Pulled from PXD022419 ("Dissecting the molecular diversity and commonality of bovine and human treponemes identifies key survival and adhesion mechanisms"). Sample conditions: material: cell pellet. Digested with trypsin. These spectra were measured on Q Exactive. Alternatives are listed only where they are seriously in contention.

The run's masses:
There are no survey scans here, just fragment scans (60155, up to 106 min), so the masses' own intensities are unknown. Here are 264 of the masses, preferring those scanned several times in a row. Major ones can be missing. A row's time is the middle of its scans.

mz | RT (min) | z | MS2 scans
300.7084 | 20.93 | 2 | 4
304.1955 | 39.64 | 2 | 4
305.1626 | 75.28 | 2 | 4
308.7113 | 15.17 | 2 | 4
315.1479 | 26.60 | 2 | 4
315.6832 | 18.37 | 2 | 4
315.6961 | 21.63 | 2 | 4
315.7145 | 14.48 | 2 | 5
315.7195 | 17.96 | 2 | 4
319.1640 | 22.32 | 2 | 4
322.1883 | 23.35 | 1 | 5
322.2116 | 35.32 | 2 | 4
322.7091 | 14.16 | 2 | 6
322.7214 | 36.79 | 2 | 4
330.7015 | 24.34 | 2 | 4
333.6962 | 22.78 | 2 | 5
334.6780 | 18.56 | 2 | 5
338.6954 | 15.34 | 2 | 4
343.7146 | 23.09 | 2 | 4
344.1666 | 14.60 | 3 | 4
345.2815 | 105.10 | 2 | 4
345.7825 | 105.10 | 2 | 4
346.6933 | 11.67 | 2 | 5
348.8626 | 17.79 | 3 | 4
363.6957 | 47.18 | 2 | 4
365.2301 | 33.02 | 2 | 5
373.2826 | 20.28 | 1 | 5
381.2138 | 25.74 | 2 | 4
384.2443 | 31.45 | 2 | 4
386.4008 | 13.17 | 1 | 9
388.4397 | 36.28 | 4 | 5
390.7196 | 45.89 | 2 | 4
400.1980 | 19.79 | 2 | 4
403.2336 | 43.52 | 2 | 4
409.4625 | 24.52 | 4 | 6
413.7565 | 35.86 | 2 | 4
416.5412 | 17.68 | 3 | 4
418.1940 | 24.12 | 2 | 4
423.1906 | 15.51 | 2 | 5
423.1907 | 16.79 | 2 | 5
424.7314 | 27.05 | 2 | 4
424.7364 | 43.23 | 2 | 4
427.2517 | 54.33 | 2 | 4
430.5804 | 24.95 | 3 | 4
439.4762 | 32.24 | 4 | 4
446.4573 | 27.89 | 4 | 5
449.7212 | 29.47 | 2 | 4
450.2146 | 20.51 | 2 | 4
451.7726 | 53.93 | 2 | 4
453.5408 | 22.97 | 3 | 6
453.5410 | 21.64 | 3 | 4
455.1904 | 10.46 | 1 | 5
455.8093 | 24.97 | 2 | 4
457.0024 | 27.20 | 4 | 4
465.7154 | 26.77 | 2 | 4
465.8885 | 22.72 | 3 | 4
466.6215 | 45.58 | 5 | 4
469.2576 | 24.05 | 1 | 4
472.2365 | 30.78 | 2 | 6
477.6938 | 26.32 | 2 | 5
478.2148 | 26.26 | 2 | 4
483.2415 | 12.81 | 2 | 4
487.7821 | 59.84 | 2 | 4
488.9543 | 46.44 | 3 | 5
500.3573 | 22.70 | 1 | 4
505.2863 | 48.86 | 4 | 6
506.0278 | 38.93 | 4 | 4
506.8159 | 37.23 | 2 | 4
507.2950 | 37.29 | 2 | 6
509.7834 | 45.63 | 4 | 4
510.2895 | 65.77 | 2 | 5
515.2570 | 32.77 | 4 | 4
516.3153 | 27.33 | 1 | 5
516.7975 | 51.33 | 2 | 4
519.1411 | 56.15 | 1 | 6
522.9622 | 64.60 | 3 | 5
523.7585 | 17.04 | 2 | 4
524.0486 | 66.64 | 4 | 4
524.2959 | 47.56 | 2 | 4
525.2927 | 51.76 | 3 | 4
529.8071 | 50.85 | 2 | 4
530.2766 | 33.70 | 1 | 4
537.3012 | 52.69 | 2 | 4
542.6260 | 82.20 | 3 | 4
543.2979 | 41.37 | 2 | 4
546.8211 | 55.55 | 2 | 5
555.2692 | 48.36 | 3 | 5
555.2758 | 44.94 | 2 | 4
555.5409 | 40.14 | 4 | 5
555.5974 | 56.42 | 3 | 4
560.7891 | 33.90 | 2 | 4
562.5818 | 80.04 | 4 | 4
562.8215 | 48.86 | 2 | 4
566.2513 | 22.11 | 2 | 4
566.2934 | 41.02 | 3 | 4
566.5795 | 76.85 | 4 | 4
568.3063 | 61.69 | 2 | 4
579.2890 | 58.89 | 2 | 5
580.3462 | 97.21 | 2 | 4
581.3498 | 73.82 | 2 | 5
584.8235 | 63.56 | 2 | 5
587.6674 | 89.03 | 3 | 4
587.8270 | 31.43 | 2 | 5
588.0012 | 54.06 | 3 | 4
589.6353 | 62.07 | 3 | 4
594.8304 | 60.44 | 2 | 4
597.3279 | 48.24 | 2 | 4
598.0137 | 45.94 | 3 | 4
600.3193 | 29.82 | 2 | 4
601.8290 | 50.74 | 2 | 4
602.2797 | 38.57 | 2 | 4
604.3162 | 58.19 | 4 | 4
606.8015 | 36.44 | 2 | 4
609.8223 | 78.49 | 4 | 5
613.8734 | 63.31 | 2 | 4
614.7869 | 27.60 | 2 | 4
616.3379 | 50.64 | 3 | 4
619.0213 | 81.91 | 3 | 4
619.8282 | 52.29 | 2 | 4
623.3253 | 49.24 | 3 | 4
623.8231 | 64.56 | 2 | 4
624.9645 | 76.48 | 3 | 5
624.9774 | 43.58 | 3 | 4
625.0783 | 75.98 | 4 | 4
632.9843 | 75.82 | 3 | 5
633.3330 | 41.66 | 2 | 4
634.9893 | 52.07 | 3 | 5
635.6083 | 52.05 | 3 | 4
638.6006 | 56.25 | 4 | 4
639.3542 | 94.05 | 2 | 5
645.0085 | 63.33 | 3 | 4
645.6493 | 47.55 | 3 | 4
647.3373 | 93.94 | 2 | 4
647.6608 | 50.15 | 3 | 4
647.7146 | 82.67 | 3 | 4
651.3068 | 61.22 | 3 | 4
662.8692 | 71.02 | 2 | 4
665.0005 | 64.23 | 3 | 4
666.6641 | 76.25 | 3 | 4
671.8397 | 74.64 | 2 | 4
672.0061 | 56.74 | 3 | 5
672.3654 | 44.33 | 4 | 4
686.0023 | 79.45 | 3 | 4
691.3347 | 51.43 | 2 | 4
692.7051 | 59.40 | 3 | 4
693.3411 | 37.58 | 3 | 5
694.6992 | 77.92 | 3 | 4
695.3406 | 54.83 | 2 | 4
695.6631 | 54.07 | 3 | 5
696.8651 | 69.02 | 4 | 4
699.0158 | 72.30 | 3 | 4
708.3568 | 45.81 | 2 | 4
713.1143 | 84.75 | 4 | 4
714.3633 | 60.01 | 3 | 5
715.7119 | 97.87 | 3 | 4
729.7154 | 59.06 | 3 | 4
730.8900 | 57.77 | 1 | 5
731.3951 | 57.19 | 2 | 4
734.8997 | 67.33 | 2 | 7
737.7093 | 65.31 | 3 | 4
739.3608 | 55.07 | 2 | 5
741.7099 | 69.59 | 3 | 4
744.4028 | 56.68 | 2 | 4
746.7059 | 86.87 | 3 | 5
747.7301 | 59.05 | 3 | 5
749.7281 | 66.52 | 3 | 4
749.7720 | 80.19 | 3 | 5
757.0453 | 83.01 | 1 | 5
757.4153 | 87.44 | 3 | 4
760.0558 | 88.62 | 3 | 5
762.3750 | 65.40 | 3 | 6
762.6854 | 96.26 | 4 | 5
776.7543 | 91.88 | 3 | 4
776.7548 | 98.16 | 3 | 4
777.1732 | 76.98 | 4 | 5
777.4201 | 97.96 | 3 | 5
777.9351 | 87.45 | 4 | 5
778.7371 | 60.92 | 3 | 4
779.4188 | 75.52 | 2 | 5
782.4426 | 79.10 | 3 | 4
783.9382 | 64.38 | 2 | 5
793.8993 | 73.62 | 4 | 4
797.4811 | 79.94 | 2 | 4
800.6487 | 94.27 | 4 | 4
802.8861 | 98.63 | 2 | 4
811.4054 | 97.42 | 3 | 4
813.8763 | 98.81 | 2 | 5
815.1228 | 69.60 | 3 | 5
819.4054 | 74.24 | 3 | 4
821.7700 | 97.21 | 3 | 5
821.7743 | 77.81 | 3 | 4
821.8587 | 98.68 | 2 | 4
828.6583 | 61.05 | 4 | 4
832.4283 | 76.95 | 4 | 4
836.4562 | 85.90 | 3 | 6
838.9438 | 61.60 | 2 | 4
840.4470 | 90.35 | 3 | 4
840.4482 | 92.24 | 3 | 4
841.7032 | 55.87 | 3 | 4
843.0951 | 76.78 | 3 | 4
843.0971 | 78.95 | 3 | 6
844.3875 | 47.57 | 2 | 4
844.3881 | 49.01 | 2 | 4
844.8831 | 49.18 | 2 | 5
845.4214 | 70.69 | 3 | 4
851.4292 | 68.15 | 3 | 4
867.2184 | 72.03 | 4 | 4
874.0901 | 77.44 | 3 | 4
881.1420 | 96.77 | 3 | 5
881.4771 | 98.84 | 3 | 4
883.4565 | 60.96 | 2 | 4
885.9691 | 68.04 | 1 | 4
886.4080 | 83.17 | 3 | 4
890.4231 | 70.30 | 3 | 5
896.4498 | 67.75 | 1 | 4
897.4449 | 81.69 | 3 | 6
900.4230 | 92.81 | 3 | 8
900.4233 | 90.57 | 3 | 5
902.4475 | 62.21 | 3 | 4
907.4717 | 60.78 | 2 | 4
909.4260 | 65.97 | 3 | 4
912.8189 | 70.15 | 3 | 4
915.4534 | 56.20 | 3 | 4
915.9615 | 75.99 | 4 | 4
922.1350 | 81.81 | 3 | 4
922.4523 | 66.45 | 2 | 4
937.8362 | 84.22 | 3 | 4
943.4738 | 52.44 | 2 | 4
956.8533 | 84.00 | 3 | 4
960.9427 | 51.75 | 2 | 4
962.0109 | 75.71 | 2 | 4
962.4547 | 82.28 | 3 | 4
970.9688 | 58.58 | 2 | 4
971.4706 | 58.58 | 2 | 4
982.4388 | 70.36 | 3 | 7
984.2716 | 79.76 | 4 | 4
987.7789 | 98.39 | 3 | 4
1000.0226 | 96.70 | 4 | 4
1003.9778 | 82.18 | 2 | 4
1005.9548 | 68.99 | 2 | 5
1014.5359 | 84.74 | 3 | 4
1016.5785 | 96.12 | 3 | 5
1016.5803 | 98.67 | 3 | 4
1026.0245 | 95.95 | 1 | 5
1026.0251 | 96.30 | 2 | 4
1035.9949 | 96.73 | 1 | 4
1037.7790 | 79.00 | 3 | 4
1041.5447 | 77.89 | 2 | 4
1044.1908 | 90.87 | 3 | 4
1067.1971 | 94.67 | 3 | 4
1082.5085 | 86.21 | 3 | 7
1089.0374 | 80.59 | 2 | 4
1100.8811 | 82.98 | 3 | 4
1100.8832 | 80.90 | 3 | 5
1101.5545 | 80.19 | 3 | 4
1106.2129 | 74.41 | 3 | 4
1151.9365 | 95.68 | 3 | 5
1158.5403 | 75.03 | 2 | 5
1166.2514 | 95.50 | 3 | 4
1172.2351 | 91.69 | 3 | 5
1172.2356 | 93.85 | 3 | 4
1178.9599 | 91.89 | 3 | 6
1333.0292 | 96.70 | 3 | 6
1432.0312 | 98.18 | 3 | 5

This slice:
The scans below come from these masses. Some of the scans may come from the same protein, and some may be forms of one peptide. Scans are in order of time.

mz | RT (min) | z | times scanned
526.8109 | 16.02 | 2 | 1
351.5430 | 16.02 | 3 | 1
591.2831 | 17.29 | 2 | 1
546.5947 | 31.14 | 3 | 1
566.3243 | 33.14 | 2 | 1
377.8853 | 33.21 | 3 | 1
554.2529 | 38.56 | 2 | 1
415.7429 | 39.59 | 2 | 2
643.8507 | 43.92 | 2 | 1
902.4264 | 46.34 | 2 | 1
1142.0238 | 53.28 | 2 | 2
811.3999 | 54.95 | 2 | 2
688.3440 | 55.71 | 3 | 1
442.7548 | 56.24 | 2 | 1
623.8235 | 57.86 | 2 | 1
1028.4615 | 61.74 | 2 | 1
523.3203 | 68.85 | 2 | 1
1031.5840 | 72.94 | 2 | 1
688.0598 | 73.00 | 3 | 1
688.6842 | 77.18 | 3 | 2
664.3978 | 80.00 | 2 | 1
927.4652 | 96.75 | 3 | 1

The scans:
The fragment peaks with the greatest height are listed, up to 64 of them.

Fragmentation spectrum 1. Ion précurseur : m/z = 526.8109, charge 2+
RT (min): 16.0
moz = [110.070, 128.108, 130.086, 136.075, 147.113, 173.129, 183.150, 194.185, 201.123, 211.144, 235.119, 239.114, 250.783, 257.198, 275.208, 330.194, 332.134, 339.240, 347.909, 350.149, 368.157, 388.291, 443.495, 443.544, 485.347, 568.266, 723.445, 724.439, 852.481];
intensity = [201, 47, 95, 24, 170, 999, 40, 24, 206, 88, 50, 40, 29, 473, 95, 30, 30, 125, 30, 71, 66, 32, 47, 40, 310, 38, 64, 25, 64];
Possible sequences:
1. SLETHPIKK (0.99)
From: Adenosine deaminase (FUT82_15755, A0A0B7GX90, Treponema phagedenis)
What each peak is:
* 110.070 = imm. H
* 130.086 = y1-NH3
* 147.113 = y1
* 173.129 = a2
* 183.150 = internal PI-CO
* 201.123 = b2
* 211.144 = internal PI
* 235.119 = internal HP
* 239.114 = internal TH
* 257.198 = y2-H2O
* 275.208 = y2
* 339.240 = internal PIK
* 368.157 = internal ETH
* 388.291 = y3
* 485.347 = y4
* 568.266 = b5
* 723.445 = y6
* 852.481 = y7

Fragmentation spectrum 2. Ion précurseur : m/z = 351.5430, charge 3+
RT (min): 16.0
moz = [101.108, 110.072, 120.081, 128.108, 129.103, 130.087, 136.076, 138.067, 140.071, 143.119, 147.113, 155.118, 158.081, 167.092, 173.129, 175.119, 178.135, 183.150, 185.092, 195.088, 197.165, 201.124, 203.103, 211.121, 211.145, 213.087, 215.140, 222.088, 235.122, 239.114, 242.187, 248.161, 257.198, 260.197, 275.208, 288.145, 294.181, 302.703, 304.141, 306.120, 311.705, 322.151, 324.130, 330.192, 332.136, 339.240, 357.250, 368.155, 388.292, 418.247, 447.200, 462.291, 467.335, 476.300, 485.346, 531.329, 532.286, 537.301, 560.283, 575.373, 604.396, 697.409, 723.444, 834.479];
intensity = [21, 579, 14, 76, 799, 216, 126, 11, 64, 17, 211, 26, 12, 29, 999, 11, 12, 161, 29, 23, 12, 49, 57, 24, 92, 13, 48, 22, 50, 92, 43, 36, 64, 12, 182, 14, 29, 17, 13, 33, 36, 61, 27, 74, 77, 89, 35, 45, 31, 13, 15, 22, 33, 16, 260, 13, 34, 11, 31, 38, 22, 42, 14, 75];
Same neutral mass as scan 1, in a different charge state and at about the same time. Shared peaks include that scan's b2, y1, y2, y3, y4 and y6.
Possible sequences:
1. SLETHPIKK (0.99)
From: Adenosine deaminase (FUT82_15755, A0A0B7GX90, Treponema phagedenis)
What each peak is:
* 101.108 = imm. K
* 110.072 = imm. H
* 129.103 = y1-H2O
* 130.087 = y1-NH3
* 147.113 = y1
* 173.129 = a2
* 183.150 = internal PI-CO
* 201.124 = b2
* 211.121 = internal TH-CO
* 211.145 = internal PI
* 235.122 = internal HP
* 239.114 = internal TH
* 242.187 = internal IK
* 257.198 = y2-H2O
* 275.208 = y2
* 311.705 = y5++
* 339.240 = internal PIK
* 368.155 = internal ETH
* 388.292 = y3
* 467.335 = y4-H2O
* 476.300 = internal HPIK
* 485.346 = y4
* 723.444 = y6
* 834.479 = y7-H2O

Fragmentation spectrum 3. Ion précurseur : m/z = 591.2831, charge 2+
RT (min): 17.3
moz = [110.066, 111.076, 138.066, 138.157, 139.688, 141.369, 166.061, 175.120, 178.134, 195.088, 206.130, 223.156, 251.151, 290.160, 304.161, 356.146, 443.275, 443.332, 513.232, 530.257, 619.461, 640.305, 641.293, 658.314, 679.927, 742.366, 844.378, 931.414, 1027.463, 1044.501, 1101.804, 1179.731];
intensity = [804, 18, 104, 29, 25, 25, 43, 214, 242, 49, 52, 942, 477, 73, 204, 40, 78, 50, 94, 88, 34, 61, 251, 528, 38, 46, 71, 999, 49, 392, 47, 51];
Possible sequences:
1. HLSADQPEER (0.99)
From: a variant or close relative of Methyl-accepting chemotaxis protein signaling domain protein (TPHV1_220005, A0A0B7GYZ0, Treponema phagedenis)
What each peak is:
* 175.120 = y1
* 223.156 = a2
* 251.151 = b2
* 304.161 = y2
* 356.146 = internal PEE
* 513.232 = y4-NH3
* 530.257 = y4
* 640.305 = y5-H2O
* 641.293 = y5-NH3
* 658.314 = y5
* 844.378 = y7
* 931.414 = y8
* 1027.463 = y9-NH3
* 1044.501 = y9

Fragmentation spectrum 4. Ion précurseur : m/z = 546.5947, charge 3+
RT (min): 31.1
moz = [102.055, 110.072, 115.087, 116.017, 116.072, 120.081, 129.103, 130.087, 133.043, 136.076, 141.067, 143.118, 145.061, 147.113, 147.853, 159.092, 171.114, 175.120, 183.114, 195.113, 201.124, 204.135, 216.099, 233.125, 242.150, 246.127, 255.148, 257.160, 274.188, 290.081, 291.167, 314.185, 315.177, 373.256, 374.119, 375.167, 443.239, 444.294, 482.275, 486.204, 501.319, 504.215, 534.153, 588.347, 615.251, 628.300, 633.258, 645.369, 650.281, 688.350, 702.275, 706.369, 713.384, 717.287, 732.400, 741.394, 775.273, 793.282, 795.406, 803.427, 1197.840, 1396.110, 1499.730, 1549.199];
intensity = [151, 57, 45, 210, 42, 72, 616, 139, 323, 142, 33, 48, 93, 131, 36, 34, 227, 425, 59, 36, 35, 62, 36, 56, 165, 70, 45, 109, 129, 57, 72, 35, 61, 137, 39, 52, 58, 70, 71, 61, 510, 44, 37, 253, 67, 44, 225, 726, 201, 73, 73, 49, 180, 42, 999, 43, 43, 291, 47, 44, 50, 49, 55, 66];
Possible sequences:
1. KMDEEC(cam)ISGSGAVVR (0.99)
From: Methyl-accepting chemotaxis protein signaling domain protein (TPHV1_220005, A0A0B7GYZ0, Treponema phagedenis)
What each peak is:
* 102.055 = imm. E
* 133.043 = imm. C(cam)
* 143.118 = internal AV-CO
* 145.061 = internal SG
* 171.114 = internal AV
* 175.120 = y1
* 183.114 = internal IS-H2O
* 201.124 = internal IS
* 216.099 = internal SGA
* 257.160 = y2-NH3
* 274.188 = y2
* 290.081 = internal EC(cam)
* 314.185 = y7-H2O++
* 373.256 = y3
* 374.119 = internal DEE
* 375.167 = b3
* 444.294 = y4
* 486.204 = b4-H2O
* 501.319 = y5
* 504.215 = b4
* 534.153 = internal DEEC(cam)
* 588.347 = y6
* 615.251 = b5-H2O
* 633.258 = b5
* 645.369 = y7
* 732.400 = y8
* 775.273 = b6-H2O
* 793.282 = b6

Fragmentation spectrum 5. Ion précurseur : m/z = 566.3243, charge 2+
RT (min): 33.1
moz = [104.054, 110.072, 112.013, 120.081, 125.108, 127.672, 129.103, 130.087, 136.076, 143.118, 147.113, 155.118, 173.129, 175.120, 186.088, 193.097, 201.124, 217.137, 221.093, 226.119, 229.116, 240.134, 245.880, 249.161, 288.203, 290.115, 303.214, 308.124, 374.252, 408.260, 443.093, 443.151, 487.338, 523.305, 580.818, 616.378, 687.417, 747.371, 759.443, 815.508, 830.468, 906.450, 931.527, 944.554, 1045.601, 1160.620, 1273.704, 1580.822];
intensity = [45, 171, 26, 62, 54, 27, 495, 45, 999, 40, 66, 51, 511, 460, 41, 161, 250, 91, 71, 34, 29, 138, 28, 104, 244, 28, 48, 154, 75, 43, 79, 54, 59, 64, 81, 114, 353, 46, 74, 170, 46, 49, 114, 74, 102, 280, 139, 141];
Possible sequences:
1. SITADKIDIR (0.98)
From: Amino-acid transporter subunit ATP-binding component of ABC superfamily (aapP, A0A0B7GY86, Treponema phagedenis)
What each peak is:
* 173.129 = a2
* 175.120 = y1
* 201.124 = b2
* 288.203 = y2
* 759.443 = y6
* 830.468 = y7
* 931.527 = y8
Likely interfering peptide: LSGYIDTEKAEIAKR, 3+, precursor 565.31. Ions: y2 303.214, y3 374.252, y4 487.338, y5 616.378, y6 687.417, y7 815.508, y8 944.554, y9 1045.601

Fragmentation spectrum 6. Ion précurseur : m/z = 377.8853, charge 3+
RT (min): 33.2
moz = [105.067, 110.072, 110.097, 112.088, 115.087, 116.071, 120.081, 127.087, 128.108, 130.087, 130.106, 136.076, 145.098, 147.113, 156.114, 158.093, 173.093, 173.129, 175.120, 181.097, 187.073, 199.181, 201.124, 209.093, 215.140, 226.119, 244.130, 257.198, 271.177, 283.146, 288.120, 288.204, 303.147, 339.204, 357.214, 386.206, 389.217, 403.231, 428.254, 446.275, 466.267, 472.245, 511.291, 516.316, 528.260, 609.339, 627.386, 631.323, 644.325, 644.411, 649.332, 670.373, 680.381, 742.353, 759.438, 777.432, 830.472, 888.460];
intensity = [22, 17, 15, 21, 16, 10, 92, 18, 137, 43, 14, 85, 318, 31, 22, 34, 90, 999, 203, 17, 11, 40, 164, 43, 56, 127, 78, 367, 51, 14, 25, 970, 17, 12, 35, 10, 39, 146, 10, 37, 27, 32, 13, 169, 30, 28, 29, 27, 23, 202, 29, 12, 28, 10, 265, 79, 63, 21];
Same neutral mass as scan 5, at another charge and at about the same time. Shared peaks include that scan's b2, y1, y2, y6 and y7.
Possible sequences:
1. SITADKIDIR (0.99)
From: Amino-acid transporter subunit ATP-binding component of ABC superfamily (aapP, A0A0B7GY86, Treponema phagedenis)
What each peak is:
* 112.088 = imm. R-NH3
* 145.098 = internal TA-CO
* 158.093 = y1-NH3
* 173.093 = internal TA
* 173.129 = a2
* 175.120 = y1
* 187.073 = internal AD
* 201.124 = b2
* 215.140 = internal IT
* 244.130 = internal DK
* 271.177 = y2-NH3
* 288.120 = internal TAD
* 288.204 = y2
* 357.214 = internal DKI
* 386.206 = y3-NH3
* 403.231 = y3
* 428.254 = internal ADKI
* 466.267 = y8++
* 472.245 = internal DKID
* 516.316 = y4
* 627.386 = y5-NH3
* 644.411 = y5
* 759.438 = y6
* 830.472 = y7

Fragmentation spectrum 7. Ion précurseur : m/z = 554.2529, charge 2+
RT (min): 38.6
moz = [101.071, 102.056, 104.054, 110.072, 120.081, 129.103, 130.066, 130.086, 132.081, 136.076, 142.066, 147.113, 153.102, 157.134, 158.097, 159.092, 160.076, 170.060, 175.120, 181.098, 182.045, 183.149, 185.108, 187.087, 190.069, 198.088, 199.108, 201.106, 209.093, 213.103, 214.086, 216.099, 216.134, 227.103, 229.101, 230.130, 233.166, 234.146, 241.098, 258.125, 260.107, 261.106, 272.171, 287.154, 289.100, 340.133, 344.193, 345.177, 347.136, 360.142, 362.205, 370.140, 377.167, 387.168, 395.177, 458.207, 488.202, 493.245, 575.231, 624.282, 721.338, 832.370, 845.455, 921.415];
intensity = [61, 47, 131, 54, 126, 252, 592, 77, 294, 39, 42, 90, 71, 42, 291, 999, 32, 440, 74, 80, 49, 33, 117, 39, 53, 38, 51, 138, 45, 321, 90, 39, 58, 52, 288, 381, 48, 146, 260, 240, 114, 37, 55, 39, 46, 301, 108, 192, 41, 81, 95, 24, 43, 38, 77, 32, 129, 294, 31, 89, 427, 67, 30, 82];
Possible sequences:
1. WAEPMMQSK (0.99)
From: Adenosine deaminase (FUT82_15755, A0A0B7GX90, Treponema phagedenis)
What each peak is:
* 101.071 = imm. Q
* 102.056 = imm. E
* 104.054 = imm. M
* 129.103 = y1-H2O
* 130.086 = y1-NH3
* 147.113 = y1
* 159.092 = imm. W
* 216.134 = y2-H2O
* 230.130 = a2
* 234.146 = y2
* 258.125 = b2
* 344.193 = y3-H2O
* 345.177 = y3-NH3
* 347.136 = internal MQS
* 360.142 = internal PMM
* 362.205 = y3
* 387.168 = b3
* 488.202 = internal PMMQ
* 493.245 = y4
* 575.231 = internal PMMQS
* 624.282 = y5
* 721.338 = y6
* 832.370 = y7-H2O
* 921.415 = y8

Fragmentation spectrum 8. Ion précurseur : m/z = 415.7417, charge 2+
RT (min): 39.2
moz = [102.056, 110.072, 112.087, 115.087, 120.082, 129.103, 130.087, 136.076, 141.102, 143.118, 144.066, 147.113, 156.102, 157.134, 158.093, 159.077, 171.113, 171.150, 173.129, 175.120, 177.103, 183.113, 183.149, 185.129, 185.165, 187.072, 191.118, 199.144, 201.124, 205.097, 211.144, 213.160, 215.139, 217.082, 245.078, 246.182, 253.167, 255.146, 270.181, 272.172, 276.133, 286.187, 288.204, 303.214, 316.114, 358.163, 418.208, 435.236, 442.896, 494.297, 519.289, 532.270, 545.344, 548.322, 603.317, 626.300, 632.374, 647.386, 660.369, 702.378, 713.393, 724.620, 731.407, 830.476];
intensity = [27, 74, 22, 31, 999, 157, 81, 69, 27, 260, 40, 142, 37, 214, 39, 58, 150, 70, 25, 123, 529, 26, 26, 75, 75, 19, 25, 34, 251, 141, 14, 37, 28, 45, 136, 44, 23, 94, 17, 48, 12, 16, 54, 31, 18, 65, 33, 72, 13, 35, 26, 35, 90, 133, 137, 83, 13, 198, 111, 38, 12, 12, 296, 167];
Possible sequences:
1. VADLEKR (0.98)
From: Methyl-accepting chemotaxis protein signaling domain protein (TPHV1_220005, A0A0B7GYZ0, Treponema phagedenis)
What each peak is:
* 102.056 = imm. E
* 112.087 = imm. R-NH3
* 143.118 = a2
* 158.093 = y1-NH3
* 171.113 = b2
* 175.120 = y1
* 286.187 = y2-NH3
* 303.214 = y2
* 545.344 = y4
* 660.369 = y5
* 713.393 = y6-H2O
* 731.407 = y6
* 830.476 = p

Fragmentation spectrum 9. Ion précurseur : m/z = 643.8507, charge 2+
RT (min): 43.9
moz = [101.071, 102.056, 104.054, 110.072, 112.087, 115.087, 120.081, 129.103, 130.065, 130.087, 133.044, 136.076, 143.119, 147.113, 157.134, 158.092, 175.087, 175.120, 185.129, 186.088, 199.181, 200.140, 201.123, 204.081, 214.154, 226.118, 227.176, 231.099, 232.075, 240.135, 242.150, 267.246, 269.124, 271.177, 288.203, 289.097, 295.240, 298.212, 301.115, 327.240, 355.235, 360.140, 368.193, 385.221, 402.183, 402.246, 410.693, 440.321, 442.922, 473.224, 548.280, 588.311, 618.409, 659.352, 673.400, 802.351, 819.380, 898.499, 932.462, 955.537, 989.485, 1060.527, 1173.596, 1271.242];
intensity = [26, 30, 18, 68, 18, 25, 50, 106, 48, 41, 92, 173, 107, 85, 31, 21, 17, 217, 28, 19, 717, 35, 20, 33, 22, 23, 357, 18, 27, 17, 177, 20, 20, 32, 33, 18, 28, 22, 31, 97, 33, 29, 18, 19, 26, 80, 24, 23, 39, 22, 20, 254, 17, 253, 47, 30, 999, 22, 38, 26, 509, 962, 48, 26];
Possible sequences:
1. ILAGIC(cam)AGENIR (0.99)
From: Molybdopterin molybdenumtransferase (FUT82_13420, A0A0B7GRB2, Treponema phagedenis)
What each peak is:
* 102.056 = imm. E
* 112.087 = imm. R-NH3
* 133.044 = imm. C(cam)
* 157.134 = internal LA-CO
* 158.092 = y1-NH3
* 175.120 = y1
* 185.129 = internal LA
* 199.181 = a2
* 204.081 = internal C(cam)A-CO
* 227.176 = b2
* 232.075 = internal C(cam)A
* 242.150 = internal LAG
* 271.177 = y2-NH3
* 288.203 = y2
* 289.097 = internal C(cam)AG
* 298.212 = b3
* 301.115 = internal GEN
* 327.240 = a4
* 355.235 = b4
* 385.221 = y3-NH3
* 402.183 = internal AGIC(cam)
* 402.246 = y3
* 588.311 = y5
* 659.352 = y6
* 802.351 = y7-NH3
* 819.380 = y7
* 932.462 = y8
* 989.485 = y9
* 1060.527 = y10
* 1173.596 = y11

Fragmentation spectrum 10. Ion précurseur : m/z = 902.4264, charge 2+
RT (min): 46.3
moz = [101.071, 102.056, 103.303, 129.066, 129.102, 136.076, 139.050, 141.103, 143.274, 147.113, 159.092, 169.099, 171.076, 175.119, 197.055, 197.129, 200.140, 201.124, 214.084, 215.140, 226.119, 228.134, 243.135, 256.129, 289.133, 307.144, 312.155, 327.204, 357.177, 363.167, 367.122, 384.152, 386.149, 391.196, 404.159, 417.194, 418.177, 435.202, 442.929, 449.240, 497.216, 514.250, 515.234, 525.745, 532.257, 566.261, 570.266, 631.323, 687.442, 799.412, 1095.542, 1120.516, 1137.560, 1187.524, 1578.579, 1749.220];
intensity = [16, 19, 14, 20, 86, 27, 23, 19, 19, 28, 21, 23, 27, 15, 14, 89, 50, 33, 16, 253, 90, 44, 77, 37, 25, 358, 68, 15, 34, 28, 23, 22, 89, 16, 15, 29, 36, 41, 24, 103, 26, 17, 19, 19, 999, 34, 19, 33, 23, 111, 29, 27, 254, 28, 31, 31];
Possible sequences: no peptide assigned

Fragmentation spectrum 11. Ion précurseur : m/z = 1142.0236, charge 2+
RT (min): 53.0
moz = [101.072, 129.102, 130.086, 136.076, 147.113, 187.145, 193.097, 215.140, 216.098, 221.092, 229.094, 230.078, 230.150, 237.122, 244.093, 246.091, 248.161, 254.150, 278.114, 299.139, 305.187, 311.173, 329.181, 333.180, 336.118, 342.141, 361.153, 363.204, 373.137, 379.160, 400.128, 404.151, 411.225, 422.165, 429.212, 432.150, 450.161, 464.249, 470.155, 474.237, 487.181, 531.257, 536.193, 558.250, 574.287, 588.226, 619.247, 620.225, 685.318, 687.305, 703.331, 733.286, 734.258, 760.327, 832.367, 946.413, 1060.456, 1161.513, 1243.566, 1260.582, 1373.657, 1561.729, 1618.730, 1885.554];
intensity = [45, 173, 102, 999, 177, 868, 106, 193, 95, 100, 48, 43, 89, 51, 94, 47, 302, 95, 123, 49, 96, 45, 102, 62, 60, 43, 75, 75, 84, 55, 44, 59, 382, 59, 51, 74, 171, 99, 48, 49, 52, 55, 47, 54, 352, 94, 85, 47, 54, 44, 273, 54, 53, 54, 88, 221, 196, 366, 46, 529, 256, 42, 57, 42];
Possible sequences: no confident match
Seems to contain ions of: TLGGYGDGGMIVTNNEEYYTK, 2+, precursor 1141.52. Ions: y1 147.113, b2 215.140, y2 248.161, b4 329.181, y3 411.225, y4 574.287, y5 703.331, y6 832.367, y7 946.413, y8 1060.456, y9 1161.513, y10 1260.582, y11 1373.657, y13 1561.729

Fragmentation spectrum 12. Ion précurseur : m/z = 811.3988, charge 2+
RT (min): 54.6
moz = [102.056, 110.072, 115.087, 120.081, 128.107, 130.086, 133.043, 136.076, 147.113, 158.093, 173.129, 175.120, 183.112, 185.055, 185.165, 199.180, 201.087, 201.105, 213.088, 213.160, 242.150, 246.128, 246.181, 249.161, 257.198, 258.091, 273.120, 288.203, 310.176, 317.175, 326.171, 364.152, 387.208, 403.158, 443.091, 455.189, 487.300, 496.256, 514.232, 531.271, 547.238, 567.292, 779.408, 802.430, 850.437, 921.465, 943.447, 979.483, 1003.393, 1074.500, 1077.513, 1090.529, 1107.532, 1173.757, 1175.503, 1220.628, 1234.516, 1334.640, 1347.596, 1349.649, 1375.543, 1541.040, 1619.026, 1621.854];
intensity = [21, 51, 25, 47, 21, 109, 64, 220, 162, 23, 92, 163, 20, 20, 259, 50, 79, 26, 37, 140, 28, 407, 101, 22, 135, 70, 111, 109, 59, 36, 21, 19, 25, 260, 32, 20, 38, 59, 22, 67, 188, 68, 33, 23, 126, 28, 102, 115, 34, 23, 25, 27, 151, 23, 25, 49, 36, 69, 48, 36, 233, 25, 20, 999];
Possible sequences:
1. SNAELQEAYEALQR (0.98)
From: Methyl-accepting chemotaxis protein signaling domain protein (TPHV1_220005, A0A0B7GYZ0, Treponema phagedenis)
What each peak is:
* 102.056 = imm. E
* 136.076 = imm. Y
* 158.093 = y1-NH3
* 175.120 = y1
* 185.055 = b2-NH3
* 273.120 = b3
* 487.300 = y4
* 779.408 = y6
* 850.437 = y7
* 979.483 = y8
* 1090.529 = y9-NH3
* 1107.532 = y9
* 1220.628 = y10
* 1349.649 = y11

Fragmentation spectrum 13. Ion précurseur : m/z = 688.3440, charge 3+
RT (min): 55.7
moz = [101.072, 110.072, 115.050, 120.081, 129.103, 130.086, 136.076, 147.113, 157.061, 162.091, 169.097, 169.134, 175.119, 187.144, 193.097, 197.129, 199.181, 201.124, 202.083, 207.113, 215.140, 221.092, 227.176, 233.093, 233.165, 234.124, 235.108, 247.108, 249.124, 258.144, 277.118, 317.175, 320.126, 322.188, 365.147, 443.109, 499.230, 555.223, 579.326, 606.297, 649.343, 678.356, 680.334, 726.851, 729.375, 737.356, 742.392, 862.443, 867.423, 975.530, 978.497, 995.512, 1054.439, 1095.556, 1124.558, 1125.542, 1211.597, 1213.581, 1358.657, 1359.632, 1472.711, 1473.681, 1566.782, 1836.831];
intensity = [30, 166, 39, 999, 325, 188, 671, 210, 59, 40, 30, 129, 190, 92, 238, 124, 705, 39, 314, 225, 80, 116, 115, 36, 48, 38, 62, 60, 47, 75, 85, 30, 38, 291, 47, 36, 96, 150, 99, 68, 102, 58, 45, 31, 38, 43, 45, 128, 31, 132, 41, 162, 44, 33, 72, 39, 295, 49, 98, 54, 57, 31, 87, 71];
Possible sequences:
1. LISNYNFSESTLRDFEK (0.90)
From: Methyl-accepting chemotaxis protein signaling domain protein (TPHV1_220005, A0A0B7GYZ0, Treponema phagedenis)
What each peak is:
* 120.081 = imm. F
* 129.103 = y1-H2O
* 130.086 = y1-NH3
* 136.076 = imm. Y
* 147.113 = y1
* 187.144 = internal TL-CO
* 197.129 = internal TL-H2O
* 199.181 = a2
* 201.124 = internal IS
* 202.083 = internal SN
* 207.113 = internal FS-CO
* 215.140 = internal TL
* 227.176 = b2
* 235.108 = internal FS
* 249.124 = internal FE-CO
* 258.144 = y2-H2O
* 277.118 = internal FE
* 365.147 = internal SNY
* 606.297 = y10++
* 978.497 = y8-NH3
* 995.512 = y8
* 1124.558 = y9
* 1211.597 = y10
* 1358.657 = y11
* 1472.711 = y12
* 1836.831 = y15

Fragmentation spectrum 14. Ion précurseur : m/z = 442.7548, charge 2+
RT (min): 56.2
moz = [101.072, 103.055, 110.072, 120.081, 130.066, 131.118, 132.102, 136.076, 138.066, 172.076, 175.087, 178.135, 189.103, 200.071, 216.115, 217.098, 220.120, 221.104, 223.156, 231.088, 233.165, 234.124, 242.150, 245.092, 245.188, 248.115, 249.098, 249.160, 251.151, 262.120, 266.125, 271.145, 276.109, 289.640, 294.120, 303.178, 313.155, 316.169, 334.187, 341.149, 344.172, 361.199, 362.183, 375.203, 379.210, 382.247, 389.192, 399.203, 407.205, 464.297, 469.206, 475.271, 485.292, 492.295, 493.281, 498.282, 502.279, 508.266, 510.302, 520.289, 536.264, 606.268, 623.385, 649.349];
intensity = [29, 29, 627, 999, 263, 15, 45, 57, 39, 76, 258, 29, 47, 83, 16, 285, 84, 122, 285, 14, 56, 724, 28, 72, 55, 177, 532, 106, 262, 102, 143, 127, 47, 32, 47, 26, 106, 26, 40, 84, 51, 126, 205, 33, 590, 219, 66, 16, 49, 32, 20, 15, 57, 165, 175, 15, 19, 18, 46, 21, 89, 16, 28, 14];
Possible sequences:
1. NFIQHIL (0.99)
From: Amino-acid transporter subunit ATP-binding component of ABC superfamily (aapP, A0A0B7GY86, Treponema phagedenis)
What each peak is:
* 101.072 = imm. Q
* 110.072 = imm. H
* 120.081 = imm. F
* 132.102 = y1
* 234.124 = a2
* 245.092 = b2-NH3
* 245.188 = y2
* 262.120 = b2
* 375.203 = b3
* 379.210 = internal IQH
* 382.247 = y3
* 492.295 = y4-H2O
* 493.281 = y4-NH3
* 510.302 = y4
* 623.385 = y5

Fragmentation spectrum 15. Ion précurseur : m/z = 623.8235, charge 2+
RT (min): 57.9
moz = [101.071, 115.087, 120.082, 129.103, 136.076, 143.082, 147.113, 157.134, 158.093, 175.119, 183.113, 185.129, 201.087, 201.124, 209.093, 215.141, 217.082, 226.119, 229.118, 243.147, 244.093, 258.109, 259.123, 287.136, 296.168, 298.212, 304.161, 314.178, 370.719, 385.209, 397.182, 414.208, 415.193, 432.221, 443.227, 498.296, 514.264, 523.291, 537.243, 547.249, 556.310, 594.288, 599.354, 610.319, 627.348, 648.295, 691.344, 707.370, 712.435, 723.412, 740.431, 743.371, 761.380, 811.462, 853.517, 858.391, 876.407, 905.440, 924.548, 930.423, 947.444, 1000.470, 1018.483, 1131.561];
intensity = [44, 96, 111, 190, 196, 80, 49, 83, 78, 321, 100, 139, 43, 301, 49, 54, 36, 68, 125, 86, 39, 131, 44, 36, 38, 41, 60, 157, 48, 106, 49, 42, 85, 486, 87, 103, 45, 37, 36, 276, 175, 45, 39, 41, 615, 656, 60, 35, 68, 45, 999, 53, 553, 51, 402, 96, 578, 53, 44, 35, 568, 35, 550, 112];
Possible sequences:
1. EVLDVMNDLAK (0.90)
From: Amino-acid transporter subunit ATP-binding component of ABC superfamily (aapP, A0A0B7GY86, Treponema phagedenis)
What each peak is:
* 129.103 = y1-H2O
* 147.113 = y1
* 201.124 = a2
* 229.118 = b2
* 691.344 = y6
* 905.440 = y8
Likely interfering peptide: NKAEIALLAADLTDQER, 3+, precursor 624.34. Ions: y1 175.119, b2 243.147, y2 304.161, y3 432.221, b4 443.227, y4 547.249, b5 556.310, b6 627.348, y5 648.295, b7 740.431, y6 761.380, b8 853.517, y7 876.407, b9 924.548, y8 947.444, y9 1018.483, y10 1131.561

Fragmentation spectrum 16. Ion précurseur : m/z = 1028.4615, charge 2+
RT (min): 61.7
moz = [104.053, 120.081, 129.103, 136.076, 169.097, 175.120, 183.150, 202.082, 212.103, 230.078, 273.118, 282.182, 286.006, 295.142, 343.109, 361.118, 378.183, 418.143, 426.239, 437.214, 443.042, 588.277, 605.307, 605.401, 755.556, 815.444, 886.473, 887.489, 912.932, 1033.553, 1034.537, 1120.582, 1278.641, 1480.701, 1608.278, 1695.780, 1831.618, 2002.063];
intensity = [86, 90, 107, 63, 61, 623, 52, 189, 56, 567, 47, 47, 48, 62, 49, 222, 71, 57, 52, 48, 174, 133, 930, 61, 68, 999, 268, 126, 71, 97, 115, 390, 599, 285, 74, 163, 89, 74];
Possible sequences:
1. NDMGSASDGTSFAPLPAFDR (0.99)
From: a variant or close relative of Methyl-accepting chemotaxis protein signaling domain protein (TPHV1_220005, A0A0B7GYZ0, Treponema phagedenis)
What each peak is:
* 104.053 = imm. M
* 120.081 = imm. F
* 169.097 = internal AP
* 175.120 = y1
* 202.082 = a2
* 230.078 = b2
* 273.118 = y2-NH3
* 282.182 = internal APL
* 343.109 = b3-H2O
* 361.118 = b3
* 418.143 = b4
* 437.214 = y3
* 588.277 = y5-NH3
* 605.307 = y5
* 815.444 = y7
* 886.473 = y8
* 1033.553 = y9
* 1120.582 = y10
* 1278.641 = y12
* 1480.701 = y14
* 1695.780 = y17

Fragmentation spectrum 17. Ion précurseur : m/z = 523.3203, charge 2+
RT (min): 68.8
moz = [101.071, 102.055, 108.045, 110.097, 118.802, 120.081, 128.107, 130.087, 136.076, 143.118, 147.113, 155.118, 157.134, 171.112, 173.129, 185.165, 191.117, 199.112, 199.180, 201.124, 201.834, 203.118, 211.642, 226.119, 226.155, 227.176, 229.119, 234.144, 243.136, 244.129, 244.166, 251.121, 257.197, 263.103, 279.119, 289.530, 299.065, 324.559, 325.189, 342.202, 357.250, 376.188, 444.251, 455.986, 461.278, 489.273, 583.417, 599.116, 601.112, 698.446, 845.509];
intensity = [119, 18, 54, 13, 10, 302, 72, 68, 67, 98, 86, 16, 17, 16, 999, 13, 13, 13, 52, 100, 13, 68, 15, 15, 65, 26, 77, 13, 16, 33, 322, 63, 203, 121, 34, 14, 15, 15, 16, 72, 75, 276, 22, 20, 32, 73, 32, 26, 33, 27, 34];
Possible sequences:
1. TVFDLILPK (0.99)
From: Molybdopterin molybdenumtransferase (FUT82_13420, A0A0B7GRB2, Treponema phagedenis)
What each peak is:
* 120.081 = imm. F
* 130.087 = y1-NH3
* 147.113 = y1
* 173.129 = a2
* 199.180 = internal LI-CO
* 201.124 = b2
* 226.155 = y2-H2O
* 227.176 = internal LI
* 229.119 = internal DL
* 244.166 = y2
* 263.103 = internal FD
* 342.202 = internal DLI
* 357.250 = y3
* 376.188 = internal FDL
* 489.273 = internal FDLI
* 583.417 = y5
* 698.446 = y6
* 845.509 = y7

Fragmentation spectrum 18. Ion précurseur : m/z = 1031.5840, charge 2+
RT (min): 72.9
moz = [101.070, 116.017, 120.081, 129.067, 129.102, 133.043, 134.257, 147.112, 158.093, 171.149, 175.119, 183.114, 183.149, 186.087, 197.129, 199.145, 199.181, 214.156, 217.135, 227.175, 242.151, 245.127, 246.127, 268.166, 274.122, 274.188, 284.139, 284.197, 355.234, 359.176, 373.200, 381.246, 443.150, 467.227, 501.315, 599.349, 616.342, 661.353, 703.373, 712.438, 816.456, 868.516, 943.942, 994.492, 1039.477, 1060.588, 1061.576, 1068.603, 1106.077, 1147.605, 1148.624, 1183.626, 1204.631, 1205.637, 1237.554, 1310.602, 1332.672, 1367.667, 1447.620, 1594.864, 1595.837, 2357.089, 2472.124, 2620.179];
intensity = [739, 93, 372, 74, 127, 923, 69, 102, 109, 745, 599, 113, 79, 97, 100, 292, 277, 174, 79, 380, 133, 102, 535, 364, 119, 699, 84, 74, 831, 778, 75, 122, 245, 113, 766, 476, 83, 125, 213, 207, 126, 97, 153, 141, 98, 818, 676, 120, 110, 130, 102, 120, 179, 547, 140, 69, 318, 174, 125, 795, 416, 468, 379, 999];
Possible sequences:
1. LLQIPLNSDIQDIPLDVR (0.99)
From: Lipoprotein (FUT82_15745, A0A0B7GXQ9, Treponema phagedenis)
What each peak is:
* 101.070 = imm. Q
* 158.093 = y1-NH3
* 175.119 = y1
* 199.181 = a2
* 227.175 = b2
* 274.188 = y2
* 355.234 = b3
* 599.349 = y5
* 712.438 = y6
* 1068.603 = y9
* 1183.626 = y10
* 1367.667 = y12-NH3
* 1594.864 = y14

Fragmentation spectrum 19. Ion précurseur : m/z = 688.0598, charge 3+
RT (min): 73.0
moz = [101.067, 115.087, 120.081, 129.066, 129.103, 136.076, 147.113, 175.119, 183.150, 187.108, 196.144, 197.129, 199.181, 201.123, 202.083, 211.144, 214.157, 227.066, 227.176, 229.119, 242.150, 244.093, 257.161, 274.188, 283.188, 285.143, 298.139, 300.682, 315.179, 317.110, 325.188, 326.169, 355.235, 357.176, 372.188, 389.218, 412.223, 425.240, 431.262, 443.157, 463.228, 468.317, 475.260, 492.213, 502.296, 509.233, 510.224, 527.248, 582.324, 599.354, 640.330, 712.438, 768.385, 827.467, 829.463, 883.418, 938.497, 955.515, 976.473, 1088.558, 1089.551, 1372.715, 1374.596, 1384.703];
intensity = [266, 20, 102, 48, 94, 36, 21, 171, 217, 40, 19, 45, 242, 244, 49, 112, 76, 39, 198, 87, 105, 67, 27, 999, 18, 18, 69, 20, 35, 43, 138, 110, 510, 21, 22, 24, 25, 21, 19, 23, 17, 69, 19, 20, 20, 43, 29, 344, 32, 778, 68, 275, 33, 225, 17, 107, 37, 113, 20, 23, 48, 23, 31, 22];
Same neutral mass as scan 18, at another charge and at about the same time. Recurring here: scan 18's b2, b3, y1, y2, y5 and y6.
Possible sequences:
1. LLQIPLNSDIQDIPLDVR (0.99)
From: Lipoprotein (FUT82_15745, A0A0B7GXQ9, Treponema phagedenis)
What each peak is:
* 175.119 = y1
* 183.150 = internal IP-CO
* 199.181 = a2
* 201.123 = internal DI-CO
* 202.083 = internal NS
* 211.144 = internal IP
* 214.157 = internal LQ-CO
* 227.176 = b2
* 229.119 = internal DI
* 242.150 = internal LQ
* 244.093 = internal QD
* 257.161 = y2-NH3
* 274.188 = y2
* 317.110 = internal NSD
* 325.188 = internal PLN
* 326.169 = internal DIP
* 355.235 = b3
* 357.176 = internal DIQ
* 372.188 = y3-NH3
* 389.218 = y3
* 412.223 = internal PLNS
* 425.240 = internal PLDV
* 468.317 = b4
* 502.296 = y4
* 527.248 = internal PLNSD
* 582.324 = y5-NH3
* 599.354 = y5
* 640.330 = internal PLNSDI
* 712.438 = y6
* 827.467 = y7
* 938.497 = y8-NH3
* 955.515 = y8
* 1384.703 = y12

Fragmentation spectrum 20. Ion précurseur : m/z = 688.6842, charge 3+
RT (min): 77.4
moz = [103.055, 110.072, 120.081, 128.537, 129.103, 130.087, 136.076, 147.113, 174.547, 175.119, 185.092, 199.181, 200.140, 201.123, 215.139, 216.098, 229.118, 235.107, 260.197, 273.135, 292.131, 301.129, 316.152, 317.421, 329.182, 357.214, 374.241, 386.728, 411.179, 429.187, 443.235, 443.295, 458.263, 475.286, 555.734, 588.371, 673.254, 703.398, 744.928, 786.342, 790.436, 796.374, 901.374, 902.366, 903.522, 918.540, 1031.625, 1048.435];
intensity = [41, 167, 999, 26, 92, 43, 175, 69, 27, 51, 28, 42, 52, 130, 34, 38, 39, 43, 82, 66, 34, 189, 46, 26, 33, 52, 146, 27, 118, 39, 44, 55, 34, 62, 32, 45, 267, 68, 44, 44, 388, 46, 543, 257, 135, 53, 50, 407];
Possible sequences:
1. HYQEDLDFLLSDLTNLK (0.99)
From: Adenosine deaminase (FUT82_15755, A0A0B7GX90, Treponema phagedenis)
What each peak is:
* 110.072 = imm. H
* 120.081 = imm. F
* 129.103 = y1-H2O
* 130.087 = y1-NH3
* 136.076 = imm. Y
* 147.113 = y1
* 201.123 = internal LS
* 215.139 = internal LT
* 216.098 = internal TN
* 229.118 = internal DL
* 260.197 = y2
* 273.135 = a2
* 292.131 = internal YQ
* 301.129 = b2
* 316.152 = internal LSD
* 329.182 = internal LTN
* 357.214 = y3-NH3
* 374.241 = y3
* 411.179 = b3-H2O
* 429.187 = b3
* 458.263 = y4-NH3
* 475.286 = y4
* 588.371 = y5
* 673.254 = b5
* 703.398 = y6
* 786.342 = b6
* 790.436 = y7
* 901.374 = b7
* 903.522 = y8
* 1048.435 = b8

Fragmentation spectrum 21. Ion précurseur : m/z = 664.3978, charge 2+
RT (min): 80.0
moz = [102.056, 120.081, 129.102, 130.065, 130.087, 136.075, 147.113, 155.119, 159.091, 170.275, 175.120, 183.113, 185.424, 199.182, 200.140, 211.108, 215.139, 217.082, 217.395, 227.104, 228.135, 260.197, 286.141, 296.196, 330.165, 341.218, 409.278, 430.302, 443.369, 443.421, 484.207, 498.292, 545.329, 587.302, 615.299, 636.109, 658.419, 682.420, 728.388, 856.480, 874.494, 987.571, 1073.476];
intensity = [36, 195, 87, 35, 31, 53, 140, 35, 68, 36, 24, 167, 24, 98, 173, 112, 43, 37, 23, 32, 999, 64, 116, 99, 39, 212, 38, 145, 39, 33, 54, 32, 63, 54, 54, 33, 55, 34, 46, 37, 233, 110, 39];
Possible sequences:
1. INLISEIDGLLK (0.99)
From: Molybdopterin molybdenumtransferase (FUT82_13420, A0A0B7GRB2, Treponema phagedenis)
What each peak is:
* 102.056 = imm. E
* 129.102 = y1-H2O
* 130.087 = y1-NH3
* 147.113 = y1
* 200.140 = a2
* 211.108 = b2-NH3
* 217.082 = internal SE
* 228.135 = b2
* 260.197 = y2
* 286.141 = internal IDG
* 330.165 = internal ISE
* 341.218 = b3
* 430.302 = y4
* 545.329 = y5
* 658.419 = y6
* 856.480 = y8-H2O
* 874.494 = y8
* 987.571 = y9

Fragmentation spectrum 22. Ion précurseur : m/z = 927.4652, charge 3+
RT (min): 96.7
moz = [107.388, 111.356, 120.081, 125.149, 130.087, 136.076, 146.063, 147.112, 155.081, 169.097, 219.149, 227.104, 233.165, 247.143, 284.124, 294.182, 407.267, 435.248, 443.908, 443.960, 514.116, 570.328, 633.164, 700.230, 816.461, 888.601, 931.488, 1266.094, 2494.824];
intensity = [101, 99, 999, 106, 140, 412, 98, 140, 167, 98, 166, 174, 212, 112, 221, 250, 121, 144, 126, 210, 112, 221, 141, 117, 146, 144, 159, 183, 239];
Possible sequences:
1. VFSNIDLYGPEVSEGIEDFVYLFK (0.90)
From: Adenosine deaminase (FUT82_15755, A0A0B7GX90, Treponema phagedenis)
What each peak is:
* 120.081 = imm. F
* 130.087 = y1-NH3
* 136.076 = imm. Y
* 147.112 = y1
* 155.081 = internal GP
* 219.149 = a2
* 227.104 = internal PE
* 247.143 = b2
* 284.124 = internal GPE
* 294.182 = y2
* 407.267 = y3
* 570.328 = y4
* 816.461 = y6
* 931.488 = y7

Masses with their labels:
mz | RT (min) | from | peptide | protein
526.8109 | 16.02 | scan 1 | SLETHPIKK | Adenosine deaminase (A0A0B7GX90)
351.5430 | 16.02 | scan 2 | SLETHPIKK | Adenosine deaminase (A0A0B7GX90)
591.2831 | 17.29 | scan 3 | HLSADQPEER | a variant or close relative of Methyl-accepting chemotaxis protein signaling domain protein (A0A0B7GYZ0)
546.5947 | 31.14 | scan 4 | KMDEEC(cam)ISGSGAVVR | Methyl-accepting chemotaxis protein signaling domain protein (A0A0B7GYZ0)
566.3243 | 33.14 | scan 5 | SITADKIDIR | aapP
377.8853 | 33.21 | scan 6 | SITADKIDIR | aapP
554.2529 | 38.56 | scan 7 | WAEPMMQSK | Adenosine deaminase (A0A0B7GX90)
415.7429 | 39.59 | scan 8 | VADLEKR | Methyl-accepting chemotaxis protein signaling domain protein (A0A0B7GYZ0)
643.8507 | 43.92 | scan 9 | ILAGIC(cam)AGENIR | Molybdopterin molybdenumtransferase (A0A0B7GRB2)
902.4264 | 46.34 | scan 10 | no label | -
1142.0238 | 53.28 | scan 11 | no label | -
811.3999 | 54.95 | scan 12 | SNAELQEAYEALQR | Methyl-accepting chemotaxis protein signaling domain protein (A0A0B7GYZ0)
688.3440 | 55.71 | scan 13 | LISNYNFSESTLRDFEK | Methyl-accepting chemotaxis protein signaling domain protein (A0A0B7GYZ0)
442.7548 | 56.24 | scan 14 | NFIQHIL | aapP
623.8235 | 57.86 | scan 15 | EVLDVMNDLAK | aapP
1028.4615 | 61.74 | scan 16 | NDMGSASDGTSFAPLPAFDR | a variant or close relative of Methyl-accepting chemotaxis protein signaling domain protein (A0A0B7GYZ0)
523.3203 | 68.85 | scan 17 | TVFDLILPK | Molybdopterin molybdenumtransferase (A0A0B7GRB2)
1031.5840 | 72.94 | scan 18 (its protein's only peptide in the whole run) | LLQIPLNSDIQDIPLDVR | Lipoprotein (A0A0B7GXQ9) (rests on one peptide)
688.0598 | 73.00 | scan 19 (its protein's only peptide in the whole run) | LLQIPLNSDIQDIPLDVR | Lipoprotein (A0A0B7GXQ9) (rests on one peptide)
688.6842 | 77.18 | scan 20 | HYQEDLDFLLSDLTNLK | Adenosine deaminase (A0A0B7GX90)
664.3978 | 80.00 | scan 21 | INLISEIDGLLK | Molybdopterin molybdenumtransferase (A0A0B7GRB2)
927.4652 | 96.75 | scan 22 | VFSNIDLYGPEVSEGIEDFVYLFK | Adenosine deaminase (A0A0B7GX90)

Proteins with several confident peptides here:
- Scans 1, 2, 7, 20 and 22: 4 peptides of Adenosine deaminase (FUT82_15755, A0A0B7GX90, Treponema phagedenis). These scans cover residues 97-113, 140-172 and 244-252 of its 299 residues.
- Scans 3, 4, 8, 12, 13 and 16: 6 peptides of Methyl-accepting chemotaxis protein signaling domain protein (TPHV1_220005, A0A0B7GYZ0, Treponema phagedenis) or of its close relatives.
- Scans 5, 6, 14 and 15: 3 peptides of Amino-acid transporter subunit ATP-binding component of ABC superfamily (aapP, A0A0B7GY86, Treponema phagedenis). These scans cover residues 72-81, 182-192 and 242-248 of its 248 residues.
- Scans 9, 17 and 21: 3 peptides of Molybdopterin molybdenumtransferase (FUT82_13420, A0A0B7GRB2, Treponema phagedenis). These scans cover residues 71-82, 91-102 and 294-302 of its 323 residues.